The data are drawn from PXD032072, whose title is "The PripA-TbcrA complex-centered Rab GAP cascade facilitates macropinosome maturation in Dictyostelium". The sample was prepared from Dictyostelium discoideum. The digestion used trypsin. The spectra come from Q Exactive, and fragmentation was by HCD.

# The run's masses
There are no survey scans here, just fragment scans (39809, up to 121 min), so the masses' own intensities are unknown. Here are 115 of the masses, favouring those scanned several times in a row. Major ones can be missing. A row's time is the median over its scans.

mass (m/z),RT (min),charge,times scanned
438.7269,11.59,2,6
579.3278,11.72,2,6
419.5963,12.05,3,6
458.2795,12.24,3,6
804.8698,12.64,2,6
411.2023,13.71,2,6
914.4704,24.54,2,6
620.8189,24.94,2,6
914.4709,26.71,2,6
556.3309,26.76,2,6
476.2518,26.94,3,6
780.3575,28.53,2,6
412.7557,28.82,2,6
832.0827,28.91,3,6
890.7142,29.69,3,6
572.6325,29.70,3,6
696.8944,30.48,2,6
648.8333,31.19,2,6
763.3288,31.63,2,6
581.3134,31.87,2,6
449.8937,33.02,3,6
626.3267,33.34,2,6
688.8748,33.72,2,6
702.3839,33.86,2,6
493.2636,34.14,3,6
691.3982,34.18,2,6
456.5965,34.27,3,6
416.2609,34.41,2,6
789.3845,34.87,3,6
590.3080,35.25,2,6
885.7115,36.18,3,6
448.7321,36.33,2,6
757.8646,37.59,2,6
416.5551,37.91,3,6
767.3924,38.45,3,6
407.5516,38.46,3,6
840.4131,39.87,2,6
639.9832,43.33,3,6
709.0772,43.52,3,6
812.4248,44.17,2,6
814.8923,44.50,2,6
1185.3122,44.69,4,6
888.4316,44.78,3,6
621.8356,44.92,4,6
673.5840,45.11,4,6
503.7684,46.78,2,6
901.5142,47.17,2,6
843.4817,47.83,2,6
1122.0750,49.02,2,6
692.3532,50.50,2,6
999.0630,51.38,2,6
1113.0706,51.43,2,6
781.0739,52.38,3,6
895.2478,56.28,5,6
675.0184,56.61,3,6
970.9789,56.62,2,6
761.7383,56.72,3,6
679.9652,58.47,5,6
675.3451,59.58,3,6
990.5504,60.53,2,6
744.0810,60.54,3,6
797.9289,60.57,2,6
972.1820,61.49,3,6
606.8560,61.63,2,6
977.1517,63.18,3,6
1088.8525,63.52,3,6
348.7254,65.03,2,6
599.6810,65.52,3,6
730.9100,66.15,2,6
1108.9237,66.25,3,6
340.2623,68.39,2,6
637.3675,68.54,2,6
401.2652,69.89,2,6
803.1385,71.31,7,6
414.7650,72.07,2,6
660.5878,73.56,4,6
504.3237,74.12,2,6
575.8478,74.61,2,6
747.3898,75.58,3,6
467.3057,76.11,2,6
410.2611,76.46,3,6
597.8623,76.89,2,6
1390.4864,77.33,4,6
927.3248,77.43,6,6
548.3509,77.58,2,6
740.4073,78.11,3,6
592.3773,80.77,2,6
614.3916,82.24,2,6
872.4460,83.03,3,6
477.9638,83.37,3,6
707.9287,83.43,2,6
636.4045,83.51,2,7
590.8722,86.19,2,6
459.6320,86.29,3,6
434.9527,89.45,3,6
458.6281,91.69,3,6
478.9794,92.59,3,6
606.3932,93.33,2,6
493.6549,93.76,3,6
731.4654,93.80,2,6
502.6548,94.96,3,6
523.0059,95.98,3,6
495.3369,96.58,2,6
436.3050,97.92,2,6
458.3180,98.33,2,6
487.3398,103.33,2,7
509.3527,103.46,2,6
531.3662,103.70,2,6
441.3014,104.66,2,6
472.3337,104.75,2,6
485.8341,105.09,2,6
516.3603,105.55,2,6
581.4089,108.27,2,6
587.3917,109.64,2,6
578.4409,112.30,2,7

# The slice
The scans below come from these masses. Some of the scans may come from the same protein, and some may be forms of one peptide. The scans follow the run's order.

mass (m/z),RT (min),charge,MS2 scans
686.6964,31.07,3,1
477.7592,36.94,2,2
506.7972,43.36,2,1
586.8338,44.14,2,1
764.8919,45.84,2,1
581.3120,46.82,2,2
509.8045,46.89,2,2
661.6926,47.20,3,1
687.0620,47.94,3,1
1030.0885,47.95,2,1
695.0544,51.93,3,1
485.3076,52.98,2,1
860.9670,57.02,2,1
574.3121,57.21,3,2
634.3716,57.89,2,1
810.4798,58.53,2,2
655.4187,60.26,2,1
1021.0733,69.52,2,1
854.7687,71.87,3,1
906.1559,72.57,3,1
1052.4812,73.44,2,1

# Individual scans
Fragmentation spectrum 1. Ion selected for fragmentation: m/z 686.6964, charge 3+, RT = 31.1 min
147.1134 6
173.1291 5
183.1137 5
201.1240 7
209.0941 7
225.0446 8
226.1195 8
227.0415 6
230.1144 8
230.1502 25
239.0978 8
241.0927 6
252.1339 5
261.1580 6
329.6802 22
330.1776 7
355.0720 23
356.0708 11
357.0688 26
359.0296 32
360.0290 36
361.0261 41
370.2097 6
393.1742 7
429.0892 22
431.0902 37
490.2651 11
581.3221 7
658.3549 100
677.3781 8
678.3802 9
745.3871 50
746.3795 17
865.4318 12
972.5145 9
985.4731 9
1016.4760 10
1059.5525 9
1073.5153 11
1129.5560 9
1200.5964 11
Likeliest peptide: VTKPPTNNFSNLSPATQNK
Estimated confidence: very high, 99%
Other contenders: none found
Matched peaks: y1 = 147.11, a2 = 173.13, b2-18 = 183.11, b2 = 201.12, y2 = 261.16, y6(2+) = 329.68, y4 = 490.27, y6 = 658.35, y7 = 745.39, y16(2+) = 865.43, y9 = 972.51, y10 = 1059.55, b11 = 1200.60

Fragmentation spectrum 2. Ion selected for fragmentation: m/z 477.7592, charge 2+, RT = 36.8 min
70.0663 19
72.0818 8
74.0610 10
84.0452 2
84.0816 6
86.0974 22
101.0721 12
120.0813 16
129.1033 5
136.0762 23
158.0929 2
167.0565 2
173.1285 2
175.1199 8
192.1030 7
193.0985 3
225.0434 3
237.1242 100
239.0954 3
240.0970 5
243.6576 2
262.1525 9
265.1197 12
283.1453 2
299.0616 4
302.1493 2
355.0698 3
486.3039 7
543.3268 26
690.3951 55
Likeliest peptide: TYFGPLTR
Estimated confidence: very high, 99%
Other contenders: none found
Matched peaks: immonium P = 70.07, a1 = 74.06, immonium L/I = 86.10, immonium F = 120.08, immonium Y = 136.08, y1-17 = 158.09, y1 = 175.12, a2 = 237.12, y4(2+) = 243.66, b2 = 265.12, internal-FGP = 302.15, y4 = 486.30, y5 = 543.33, y6 = 690.40

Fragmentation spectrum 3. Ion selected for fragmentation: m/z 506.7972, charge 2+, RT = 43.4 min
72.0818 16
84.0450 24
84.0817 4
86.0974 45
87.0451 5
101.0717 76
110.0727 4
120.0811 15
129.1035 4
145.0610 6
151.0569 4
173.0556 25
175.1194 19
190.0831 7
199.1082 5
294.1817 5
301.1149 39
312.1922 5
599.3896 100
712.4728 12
Likeliest peptide: GDQLPTLLR
Estimated confidence: very high, 99%
Other contenders: none found
Matched peaks: immonium Q-17 = 84.05, immonium L/I = 86.10, immonium Q = 101.07, a2 = 145.06, b2 = 173.06, y1 = 175.12, internal-PT = 199.11, internal-LPT-18 = 294.18, b3 = 301.11, internal-LPT = 312.19, y5 = 599.39, y6 = 712.47

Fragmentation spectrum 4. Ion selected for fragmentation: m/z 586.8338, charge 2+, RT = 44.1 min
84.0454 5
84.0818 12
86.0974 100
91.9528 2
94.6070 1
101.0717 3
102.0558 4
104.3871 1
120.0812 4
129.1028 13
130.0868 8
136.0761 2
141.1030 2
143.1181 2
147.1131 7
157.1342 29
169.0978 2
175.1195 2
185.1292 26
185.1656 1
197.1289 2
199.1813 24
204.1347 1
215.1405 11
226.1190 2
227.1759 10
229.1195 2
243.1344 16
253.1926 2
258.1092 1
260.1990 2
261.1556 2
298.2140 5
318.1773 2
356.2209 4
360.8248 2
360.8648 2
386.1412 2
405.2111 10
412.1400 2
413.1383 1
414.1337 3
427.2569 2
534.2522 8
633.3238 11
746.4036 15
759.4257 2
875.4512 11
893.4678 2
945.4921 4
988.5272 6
Likeliest peptide: ALLEIVESGNK
Estimated confidence: very high, 99%
Other contenders: none found
Matched peaks: immonium E-18 = 84.05, immonium K-17 = 84.08, immonium L/I = 86.10, immonium E = 102.06, y1-18 = 129.10, y1-17 = 130.09, y1 = 147.11, a2 = 157.13, b2 = 185.13, internal-LL-28 = 199.18, internal-LE-28 = 215.14, internal-LL = 227.18, internal-VE = 229.12, internal-LE = 243.13, y2 = 261.16, b3 = 298.21, y3 = 318.18, internal-LLE = 356.22, y4 = 405.21, b4 = 427.26, y5 = 534.25, y6 = 633.32, y7 = 746.40, y8 = 875.45, y9 = 988.53

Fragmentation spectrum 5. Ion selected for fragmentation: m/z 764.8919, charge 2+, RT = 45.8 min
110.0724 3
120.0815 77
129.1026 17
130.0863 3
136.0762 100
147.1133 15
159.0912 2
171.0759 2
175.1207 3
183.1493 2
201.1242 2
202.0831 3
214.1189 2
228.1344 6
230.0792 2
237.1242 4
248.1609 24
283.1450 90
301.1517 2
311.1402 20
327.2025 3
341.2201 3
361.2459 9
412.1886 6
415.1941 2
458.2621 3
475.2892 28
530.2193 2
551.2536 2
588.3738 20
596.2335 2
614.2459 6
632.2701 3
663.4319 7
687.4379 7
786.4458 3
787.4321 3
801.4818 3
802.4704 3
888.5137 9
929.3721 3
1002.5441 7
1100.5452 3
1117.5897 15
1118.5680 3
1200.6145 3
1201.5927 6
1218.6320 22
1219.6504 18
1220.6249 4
Likeliest peptide: FYTDNSNVINLTK
Estimated confidence: very high, 99%
Other contenders: none found
Matched peaks: immonium F = 120.08, y1-18 = 129.10, y1-17 = 130.09, immonium Y = 136.08, y1 = 147.11, internal-NS = 202.08, internal-NV = 214.12, internal-IN = 228.13, internal-DN = 230.08, y2 = 248.16, a2 = 283.15, internal-SNV = 301.15, b2 = 311.14, internal-NVI = 327.20, internal-INL = 341.22, y3 = 361.25, b3 = 412.19, internal-NSNV = 415.19, y4-17 = 458.26, y4 = 475.29, y5 = 588.37, y6 = 687.44, y7 = 801.48, y8 = 888.51, y10 = 1117.59, y11-18 = 1200.61, y11 = 1218.63

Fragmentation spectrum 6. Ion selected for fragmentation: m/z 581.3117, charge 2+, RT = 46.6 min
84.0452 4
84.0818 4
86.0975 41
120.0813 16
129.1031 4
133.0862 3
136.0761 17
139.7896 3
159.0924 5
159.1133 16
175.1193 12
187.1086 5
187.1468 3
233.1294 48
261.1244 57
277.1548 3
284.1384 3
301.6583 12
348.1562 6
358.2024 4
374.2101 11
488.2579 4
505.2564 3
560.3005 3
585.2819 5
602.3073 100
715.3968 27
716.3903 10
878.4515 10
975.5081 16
Likeliest peptide: VSPYLPWSGR
Estimated confidence: very high, 99%
Other contenders: none found
Matched peaks: immonium L/I = 86.10, immonium Y = 136.08, immonium W = 159.09, a2 = 159.11, y1 = 175.12, b2 = 187.11, internal-PY-28 = 233.13, internal-PY = 261.12, internal-YL = 277.15, internal-PW = 284.14, y5(2+) = 301.66, internal-SPY = 348.16, y6(2+) = 358.20, internal-PYL = 374.21, y8(2+) = 488.26, y4 = 505.26, b5 = 560.30, y5-17 = 585.28, y5 = 602.31, y6 = 715.40, y7 = 878.45, y8 = 975.51

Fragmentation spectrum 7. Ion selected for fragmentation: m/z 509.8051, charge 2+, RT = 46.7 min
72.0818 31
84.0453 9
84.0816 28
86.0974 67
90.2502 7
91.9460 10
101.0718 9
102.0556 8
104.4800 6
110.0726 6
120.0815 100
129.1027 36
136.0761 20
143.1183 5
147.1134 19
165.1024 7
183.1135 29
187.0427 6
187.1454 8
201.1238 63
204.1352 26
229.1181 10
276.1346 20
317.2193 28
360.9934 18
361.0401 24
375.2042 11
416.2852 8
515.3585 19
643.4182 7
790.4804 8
Likeliest peptide: EVFQVVLGK
Estimated confidence: very high, 99%
Other contenders: none found
Matched peaks: immonium V = 72.08, immonium E-18 = 84.05, immonium K-17 = 84.08, immonium L/I = 86.10, immonium Q = 101.07, a1 = 102.06, immonium F = 120.08, y1-18 = 129.10, y1 = 147.11, a2 = 201.12, y2 = 204.14, b2 = 229.12, internal-FQ = 276.13, y3 = 317.22, internal-VFQ = 375.20, y4 = 416.29, y5 = 515.36, y6 = 643.42, y7 = 790.48

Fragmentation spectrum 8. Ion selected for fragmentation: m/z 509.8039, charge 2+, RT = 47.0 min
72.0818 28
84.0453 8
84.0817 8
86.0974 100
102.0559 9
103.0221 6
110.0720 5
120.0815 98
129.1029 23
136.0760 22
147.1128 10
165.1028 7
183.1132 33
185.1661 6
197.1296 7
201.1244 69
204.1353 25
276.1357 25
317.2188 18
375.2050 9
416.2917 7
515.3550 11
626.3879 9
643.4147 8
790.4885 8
The same precursor as scan 7 and at about the same time. Recurring here: scan 7's y1, y2, y3, y4, y5, y6 and y7.
Likeliest peptide: EVFQVVLGK
Estimated confidence: very high, 99%
Other contenders: none found
Matched peaks: immonium V = 72.08, immonium E-18 = 84.05, immonium K-17 = 84.08, immonium L/I = 86.10, a1 = 102.06, immonium F = 120.08, y1-18 = 129.10, y1 = 147.11, a2 = 201.12, y2 = 204.14, internal-FQ = 276.14, y3 = 317.22, internal-VFQ = 375.21, y4 = 416.29, y5 = 515.36, y6-17 = 626.39, y6 = 643.41, y7 = 790.49

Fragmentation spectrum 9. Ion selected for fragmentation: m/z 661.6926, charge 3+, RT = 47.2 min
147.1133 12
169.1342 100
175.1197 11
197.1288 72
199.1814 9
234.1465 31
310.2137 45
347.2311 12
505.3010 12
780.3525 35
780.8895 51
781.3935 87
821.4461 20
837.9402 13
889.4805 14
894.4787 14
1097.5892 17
Likeliest peptide: not identified

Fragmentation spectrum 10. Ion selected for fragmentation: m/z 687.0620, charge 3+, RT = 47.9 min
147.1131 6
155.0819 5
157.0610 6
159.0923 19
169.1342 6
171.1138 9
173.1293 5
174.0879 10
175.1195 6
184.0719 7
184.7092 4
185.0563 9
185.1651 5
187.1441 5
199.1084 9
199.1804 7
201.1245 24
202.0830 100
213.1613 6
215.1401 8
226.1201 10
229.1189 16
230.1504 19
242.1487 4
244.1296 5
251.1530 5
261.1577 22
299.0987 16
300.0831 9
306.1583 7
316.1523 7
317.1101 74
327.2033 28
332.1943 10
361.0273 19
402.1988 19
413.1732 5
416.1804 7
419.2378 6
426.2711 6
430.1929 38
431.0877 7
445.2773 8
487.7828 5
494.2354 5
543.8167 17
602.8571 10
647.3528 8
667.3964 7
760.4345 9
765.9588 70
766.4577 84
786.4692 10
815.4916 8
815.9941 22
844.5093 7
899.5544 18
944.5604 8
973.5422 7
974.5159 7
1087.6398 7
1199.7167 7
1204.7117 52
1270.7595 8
Likeliest peptide: NSDIVPTKPAHLVEILANK
Estimated confidence: very high, 99%
Other contenders: none found
Matched peaks: y1 = 147.11, internal-PT-28 = 171.11, a2 = 174.09, b2-18 = 184.07, b2-17 = 185.06, internal-IV-28 = 185.17, internal-PT = 199.11, internal-DI-28 = 201.12, b2 = 202.08, internal-IV = 213.16, internal-DI = 229.12, internal-TK = 230.15, y2-17 = 244.13, internal-HL = 251.15, y2 = 261.16, b3-18 = 299.10, b3-17 = 300.08, internal-PAH = 306.16, internal-SDI = 316.15, b3 = 317.11, internal-PTK = 327.20, y3 = 332.19, a4 = 402.20, b4-17 = 413.17, internal-VPTK = 426.27, b4 = 430.19, y4 = 445.28, y11(2+) = 602.86, internal-PAHLVE = 647.35, y14(2+) = 765.96, y14(2+) 13C = 766.46, y7 = 786.47, y15(2+) = 815.49, y8 = 899.55, y11 = 1204.71

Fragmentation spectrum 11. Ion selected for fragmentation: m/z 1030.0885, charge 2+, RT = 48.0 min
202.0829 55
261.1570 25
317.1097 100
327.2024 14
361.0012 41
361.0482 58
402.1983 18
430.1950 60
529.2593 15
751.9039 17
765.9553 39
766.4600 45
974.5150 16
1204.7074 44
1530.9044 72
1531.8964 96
Same neutral mass as scan 10, in a different charge state and at about the same time. The peaks in common include that scan's b2, b3, b4, y2, y11 and y14(2+).
Likeliest peptide: NSDIVPTKPAHLVEILANK
Estimated confidence: high, 90%
Other contenders: none found
Matched peaks: b2 = 202.08, y2 = 261.16, b3 = 317.11, internal-PTK = 327.20, a4 = 402.20, b4 = 430.20, b5 = 529.26, y14(2+) = 765.96, y14(2+) 13C = 766.46, y11 = 1204.71, y14 = 1530.90, y14 13C = 1531.90

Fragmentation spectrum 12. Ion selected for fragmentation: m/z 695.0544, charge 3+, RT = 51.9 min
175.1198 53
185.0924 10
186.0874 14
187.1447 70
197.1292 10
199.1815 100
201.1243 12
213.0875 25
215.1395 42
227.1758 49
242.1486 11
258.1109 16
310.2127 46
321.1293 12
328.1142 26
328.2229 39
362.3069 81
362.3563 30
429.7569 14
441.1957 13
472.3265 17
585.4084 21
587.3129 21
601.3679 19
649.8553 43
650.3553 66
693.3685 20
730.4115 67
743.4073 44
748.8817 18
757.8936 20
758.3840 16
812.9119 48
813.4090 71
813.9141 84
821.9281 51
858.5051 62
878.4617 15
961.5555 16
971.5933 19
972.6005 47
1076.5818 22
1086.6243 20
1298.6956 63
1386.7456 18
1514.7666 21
Likeliest peptide: ILTIQESPDDIKEEAILR
Estimated confidence: very high, 99%
Other contenders: none found
Matched peaks: y1 = 175.12, internal-SP = 185.09, internal-LT-28 = 187.14, internal-LT-18 = 197.13, a2 = 199.18, internal-PD = 213.09, internal-LT = 215.14, b2 = 227.18, internal-IQ = 242.15, internal-QE = 258.11, b3-18 = 310.21, internal-PDD = 328.11, b3 = 328.22, y7(2+) = 429.76, internal-PDDI = 441.20, y4 = 472.33, y5 = 601.37, y11(2+) = 649.86, y11(2+) 13C = 650.36, y12(2+) = 693.37, y6 = 730.41, y13-18(2+) = 748.88, y13(2+) = 757.89, y14-18(2+) = 812.91, y14-17(2+) = 813.41, y14-17(2+) 13C = 813.91, y14(2+) = 821.93, y7 = 858.51, y15(2+) = 878.46, y8 = 971.59, y9 = 1086.62, y11 = 1298.70, y13 = 1514.77

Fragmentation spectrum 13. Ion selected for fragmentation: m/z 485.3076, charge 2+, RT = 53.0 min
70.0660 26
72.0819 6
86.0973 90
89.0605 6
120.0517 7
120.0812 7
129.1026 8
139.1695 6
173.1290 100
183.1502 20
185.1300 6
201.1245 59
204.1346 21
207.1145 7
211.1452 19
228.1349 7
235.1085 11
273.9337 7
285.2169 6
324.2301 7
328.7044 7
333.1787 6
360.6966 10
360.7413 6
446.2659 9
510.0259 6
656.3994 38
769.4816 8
Likeliest peptide: SILPLLEGK
Estimated confidence: very high, 99%
Other contenders: none found
Matched peaks: immonium P = 70.07, immonium L/I = 86.10, y1-18 = 129.10, a2 = 173.13, internal-LP-28 = 183.15, b2 = 201.12, y2 = 204.13, internal-LP = 211.15, internal-ILP = 324.23, y6(2+) = 328.70, y3 = 333.18, y4 = 446.27, y6 = 656.40, y7 = 769.48

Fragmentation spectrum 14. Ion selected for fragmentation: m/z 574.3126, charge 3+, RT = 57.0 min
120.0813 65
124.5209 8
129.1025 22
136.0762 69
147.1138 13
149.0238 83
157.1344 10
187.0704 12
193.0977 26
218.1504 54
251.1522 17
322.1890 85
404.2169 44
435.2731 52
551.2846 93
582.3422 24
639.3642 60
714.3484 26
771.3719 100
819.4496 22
Likeliest peptide: ALHLFGPTLGYFGEAK
Estimated confidence: very high, 99%
Other contenders: none found
Matched peaks: immonium F = 120.08, y1-18 = 129.10, immonium Y = 136.08, y1 = 147.11, a2 = 157.13, internal-GE = 187.07, y2 = 218.15, internal-LH = 251.15, b3 = 322.19, y4 = 404.22, b4 = 435.27, y5 = 551.28, b5 = 582.34, b6 = 639.36, y6 = 714.35, y7 = 771.37, b8-18 = 819.45

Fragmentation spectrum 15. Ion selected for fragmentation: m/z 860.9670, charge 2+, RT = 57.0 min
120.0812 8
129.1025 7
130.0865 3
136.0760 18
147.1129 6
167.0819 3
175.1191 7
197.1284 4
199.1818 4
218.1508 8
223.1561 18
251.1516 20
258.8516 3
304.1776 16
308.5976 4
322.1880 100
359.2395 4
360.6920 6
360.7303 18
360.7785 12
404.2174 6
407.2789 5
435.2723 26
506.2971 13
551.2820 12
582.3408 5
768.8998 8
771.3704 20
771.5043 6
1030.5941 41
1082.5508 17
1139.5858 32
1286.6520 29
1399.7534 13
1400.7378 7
Same neutral mass as scan 14, in a different charge state and at about the same time. Recurring here: that scan's b3, b4, b5, y1, y2, y4, y5 and y7.
Likeliest peptide: ALHLFGPTLGYFGEAK
Estimated confidence: very high, 99%
Other contenders: none found
Matched peaks: immonium F = 120.08, y1-18 = 129.10, y1-17 = 130.09, immonium Y = 136.08, y1 = 147.11, y2 = 218.15, internal-LH-28 = 223.16, internal-LH = 251.15, b3-18 = 304.18, b3 = 322.19, y4 = 404.22, a4 = 407.28, b4 = 435.27, y5 = 551.28, b5 = 582.34, y14(2+) = 768.90, y7 = 771.37, y10 = 1082.55, y11 = 1139.59, y12 = 1286.65, y13 = 1399.75

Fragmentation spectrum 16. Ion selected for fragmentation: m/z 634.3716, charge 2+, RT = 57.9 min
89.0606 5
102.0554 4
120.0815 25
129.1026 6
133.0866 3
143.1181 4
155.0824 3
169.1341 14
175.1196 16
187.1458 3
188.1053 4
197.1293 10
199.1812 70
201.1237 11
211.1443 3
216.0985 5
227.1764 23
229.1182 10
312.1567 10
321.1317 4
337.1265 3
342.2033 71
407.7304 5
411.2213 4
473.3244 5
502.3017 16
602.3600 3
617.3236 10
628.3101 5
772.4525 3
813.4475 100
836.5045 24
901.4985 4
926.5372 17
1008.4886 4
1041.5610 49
Likeliest peptide: LIDLPVDVVER
Estimated confidence: very high, 99%
Other contenders: none found
Matched peaks: immonium E = 102.06, internal-PV-28 = 169.13, y1 = 175.12, internal-PV = 197.13, a2 = 199.18, internal-ID-28 = 201.12, internal-LP = 211.14, b2 = 227.18, internal-ID = 229.12, internal-PVD = 312.16, b3 = 342.20, y4 = 502.30, y5 = 617.32, y7 = 813.45, y8 = 926.54, y9 = 1041.56

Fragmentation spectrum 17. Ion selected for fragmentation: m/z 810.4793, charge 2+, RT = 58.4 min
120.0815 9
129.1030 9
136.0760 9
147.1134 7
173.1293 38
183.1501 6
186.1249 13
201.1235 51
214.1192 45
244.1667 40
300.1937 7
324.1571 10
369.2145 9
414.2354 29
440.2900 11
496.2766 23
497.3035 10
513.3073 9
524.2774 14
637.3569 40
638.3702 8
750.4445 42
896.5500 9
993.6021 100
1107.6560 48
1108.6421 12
Likeliest peptide: SLVNVNPPESIILPK
Estimated confidence: very high, 99%
Other contenders: none found
Matched peaks: y1-18 = 129.10, y1 = 147.11, a2 = 173.13, internal-VN-28 = 186.12, b2 = 201.12, internal-VN = 214.12, y2 = 244.17, b3 = 300.19, internal-PPE = 324.16, b4 = 414.24, b5-17 = 496.28, y9(2+) = 497.30, b5 = 513.31, internal-PPESI = 524.28, internal-PPESII = 637.36, y8 = 896.55, y9 = 993.60, y10 = 1107.66

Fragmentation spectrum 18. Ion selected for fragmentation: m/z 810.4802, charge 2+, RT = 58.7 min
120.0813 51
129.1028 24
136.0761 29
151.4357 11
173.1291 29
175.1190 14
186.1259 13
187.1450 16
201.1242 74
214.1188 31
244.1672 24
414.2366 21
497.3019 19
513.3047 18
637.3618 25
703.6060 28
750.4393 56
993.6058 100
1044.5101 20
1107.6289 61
The same precursor as scan 17 and at about the same time. Shared peaks include that scan's b2, b4, b5, y2, y9 and y9(2+).
Likeliest peptide: SLVNVNPPESIILPK
Estimated confidence: high, 90%
Other contenders: none found
Matched peaks: y1-18 = 129.10, a2 = 173.13, internal-VN-28 = 186.13, b2 = 201.12, internal-VN = 214.12, y2 = 244.17, b4 = 414.24, y9(2+) = 497.30, b5 = 513.30, internal-PPESII = 637.36, y9 = 993.61, y10 = 1107.63

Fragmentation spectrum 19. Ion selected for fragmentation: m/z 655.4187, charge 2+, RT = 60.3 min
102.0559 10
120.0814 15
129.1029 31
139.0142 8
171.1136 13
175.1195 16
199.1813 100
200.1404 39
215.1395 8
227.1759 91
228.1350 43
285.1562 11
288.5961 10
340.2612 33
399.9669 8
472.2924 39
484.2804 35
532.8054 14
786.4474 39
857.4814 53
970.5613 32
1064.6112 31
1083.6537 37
Likeliest peptide: LILLASNLPSIR
Estimated confidence: very high, 99%
Other contenders: none found
Matched peaks: y1 = 175.12, a2 = 199.18, internal-NL-28 = 200.14, b2 = 227.18, internal-NL = 228.14, b3 = 340.26, y4 = 472.29, y7 = 786.45, y8 = 857.48, y9 = 970.56, y10 = 1083.65

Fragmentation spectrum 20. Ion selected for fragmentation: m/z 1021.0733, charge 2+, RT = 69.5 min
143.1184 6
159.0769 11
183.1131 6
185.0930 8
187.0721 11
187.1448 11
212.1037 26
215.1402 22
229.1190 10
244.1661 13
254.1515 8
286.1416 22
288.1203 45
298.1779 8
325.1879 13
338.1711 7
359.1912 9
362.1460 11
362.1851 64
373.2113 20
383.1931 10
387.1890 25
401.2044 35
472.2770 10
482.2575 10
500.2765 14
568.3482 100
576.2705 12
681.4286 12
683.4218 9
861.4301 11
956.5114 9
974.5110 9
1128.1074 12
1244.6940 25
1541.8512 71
Likeliest peptide: LTGEVPSLYDATLLPNLPK
Estimated confidence: high, 90%
Other contenders: none found
Matched peaks: internal-TG = 159.08, internal-PS = 185.09, internal-GE = 187.07, a2 = 187.14, internal-PN = 212.10, b2 = 215.14, internal-EV = 229.12, y2 = 244.17, b3-18 = 254.15, internal-GEV = 286.14, internal-TGE = 288.12, internal-PSL = 298.18, internal-LPN = 325.19, a4 = 373.21, b4-18 = 383.19, internal-TGEV = 387.19, b4 = 401.20, a5 = 472.28, b5-18 = 482.26, b5 = 500.28, y5 = 568.35, internal-PSLYD = 576.27, y6 = 681.43, y11 = 1244.69, y14 = 1541.85

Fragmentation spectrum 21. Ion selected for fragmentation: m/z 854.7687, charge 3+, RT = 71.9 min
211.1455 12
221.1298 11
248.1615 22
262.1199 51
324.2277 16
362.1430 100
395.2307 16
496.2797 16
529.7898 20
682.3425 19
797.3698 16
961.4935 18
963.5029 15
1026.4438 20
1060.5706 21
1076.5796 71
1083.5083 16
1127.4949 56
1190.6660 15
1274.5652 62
Likeliest peptide: FNIDKFPTLLVFTNDDGETFTK
Estimated confidence: very high, 99%
Other contenders: none found
Matched peaks: y2 = 248.16, b2 = 262.12, y3 = 395.23, y4 = 496.28, b9-18(2+) = 529.79, y6 = 682.34, y7 = 797.37, b8 = 963.50, y9 = 1026.44, b9 = 1076.58, y10 = 1127.49, y11 = 1274.57

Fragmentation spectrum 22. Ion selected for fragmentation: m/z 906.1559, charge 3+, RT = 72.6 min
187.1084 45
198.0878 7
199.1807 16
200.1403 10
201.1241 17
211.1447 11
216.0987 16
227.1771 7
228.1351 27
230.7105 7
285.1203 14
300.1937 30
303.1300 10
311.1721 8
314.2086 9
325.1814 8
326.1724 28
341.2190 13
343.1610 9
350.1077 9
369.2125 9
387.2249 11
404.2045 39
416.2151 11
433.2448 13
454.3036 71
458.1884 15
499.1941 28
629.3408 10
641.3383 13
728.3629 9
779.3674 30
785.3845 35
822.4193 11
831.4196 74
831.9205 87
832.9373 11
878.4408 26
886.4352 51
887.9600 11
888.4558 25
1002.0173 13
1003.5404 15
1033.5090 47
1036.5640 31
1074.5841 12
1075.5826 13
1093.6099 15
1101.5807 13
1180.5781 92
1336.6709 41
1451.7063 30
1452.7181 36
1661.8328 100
Likeliest peptide: SVISQSLLNLPIDGVFFTGSHATGQK
Estimated confidence: very high, 99%
Other contenders: none found
Matched peaks: b2 = 187.11, internal-SQ-18 = 198.09, internal-LL-28 = 199.18, internal-LN-28 = 200.14, internal-IS = 201.12, internal-LP = 211.14, internal-SQ = 216.10, internal-LL = 227.18, internal-LN = 228.14, internal-SQS-18 = 285.12, b3 = 300.19, internal-SQS = 303.13, internal-SLL = 314.21, internal-PID = 326.17, internal-LLN = 341.22, b4-18 = 369.21, b4 = 387.22, y4-17 = 416.22, y4 = 433.24, internal-LLNL = 454.30, y6 = 641.34, y7 = 728.36, y8 = 785.38, y16-18(2+) = 822.42, y16(2+) = 831.42, y16(2+) 13C = 831.92, y9 = 886.44, y17(2+) = 887.96, y10 = 1033.51, y21(2+) = 1101.58, y11 = 1180.58, y13 = 1336.67, y14 = 1451.71, y14 13C = 1452.72, y16 = 1661.83

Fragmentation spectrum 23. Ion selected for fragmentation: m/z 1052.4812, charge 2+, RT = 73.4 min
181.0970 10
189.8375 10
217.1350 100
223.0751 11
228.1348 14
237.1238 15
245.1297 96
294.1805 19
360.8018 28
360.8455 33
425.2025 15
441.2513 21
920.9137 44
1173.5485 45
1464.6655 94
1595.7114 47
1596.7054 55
Likeliest peptide: YTPFMGSFSDESLNSFFK
Estimated confidence: high, 90%
Other contenders: none found
Matched peaks: a2 = 237.12, y2 = 294.18, y3 = 441.25, y10 = 1173.55, y13 = 1464.67, y14 = 1595.71, y14 13C = 1596.71

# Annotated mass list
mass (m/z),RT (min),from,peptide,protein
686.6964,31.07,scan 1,VTKPPTNNFSNLSPATQNK,Uncharacterized protein (Q54NJ3)
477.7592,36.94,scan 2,TYFGPLTR,Aldehyde dehydrogenase (Q551V0)
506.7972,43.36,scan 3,GDQLPTLLR,psmD11
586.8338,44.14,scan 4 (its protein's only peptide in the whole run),ALLEIVESGNK,psmA7 (rests on one peptide)
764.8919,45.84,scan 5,FYTDNSNVINLTK,DDB_G0275025
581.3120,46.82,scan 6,VSPYLPWSGR,Aldehyde dehydrogenase (Q551V0)
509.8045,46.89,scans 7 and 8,EVFQVVLGK,Aldehyde dehydrogenase (Q551V0)
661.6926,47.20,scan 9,unlabelled,-
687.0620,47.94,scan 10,NSDIVPTKPAHLVEILANK,Aldehyde dehydrogenase (Q551V0)
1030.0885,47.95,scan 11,NSDIVPTKPAHLVEILANK,Aldehyde dehydrogenase (Q551V0)
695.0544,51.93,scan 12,ILTIQESPDDIKEEAILR,psmD11
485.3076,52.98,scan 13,SILPLLEGK,ddx18
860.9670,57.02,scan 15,ALHLFGPTLGYFGEAK,Aldehyde dehydrogenase (Q551V0)
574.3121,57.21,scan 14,ALHLFGPTLGYFGEAK,Aldehyde dehydrogenase (Q551V0)
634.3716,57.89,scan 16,LIDLPVDVVER,psmD11
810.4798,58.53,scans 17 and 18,SLVNVNPPESIILPK,Uncharacterized protein (Q54NJ3)
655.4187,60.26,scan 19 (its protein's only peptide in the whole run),LILLASNLPSIR,rpl30 (rests on one peptide)
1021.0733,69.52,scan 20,LTGEVPSLYDATLLPNLPK,Uncharacterized protein (Q54NJ3)
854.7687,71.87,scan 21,FNIDKFPTLLVFTNDDGETFTK,DDB_G0275025
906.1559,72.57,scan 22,SVISQSLLNLPIDGVFFTGSHATGQK,Aldehyde dehydrogenase (Q551V0)
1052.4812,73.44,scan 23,YTPFMGSFSDESLNSFFK,DDB_G0275025

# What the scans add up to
- Scans 1, 17, 18 and 20: 3 peptides of Uncharacterized protein (DDB_G0285215, Q54NJ3). These scans cover residues 136-154, 181-199 and 265-279 of its 508 residues.
- Scans 2, 6, 7, 8, 10, 11, 14, 15 and 22: 6 peptides of Aldehyde dehydrogenase (DDB_G0276305, Q551V0). These scans cover residues 242-276, 363-370, 485-494 and 516-550 of its 625 residues.
- Scans 3, 12 and 16: 3 peptides of 26S proteasome non-ATPase regulatory subunit 11 (psmD11, Q54UB5). These scans cover residues 26-43, 54-62 and 344-354 of its 413 residues.
- Scans 5, 21 and 23: 3 peptides of Putative protein disulfide-isomerase DDB_G0275025 (DDB_G0275025, Q869Z0). These scans cover residues 22-34, 203-224 and 363-380 of its 409 residues.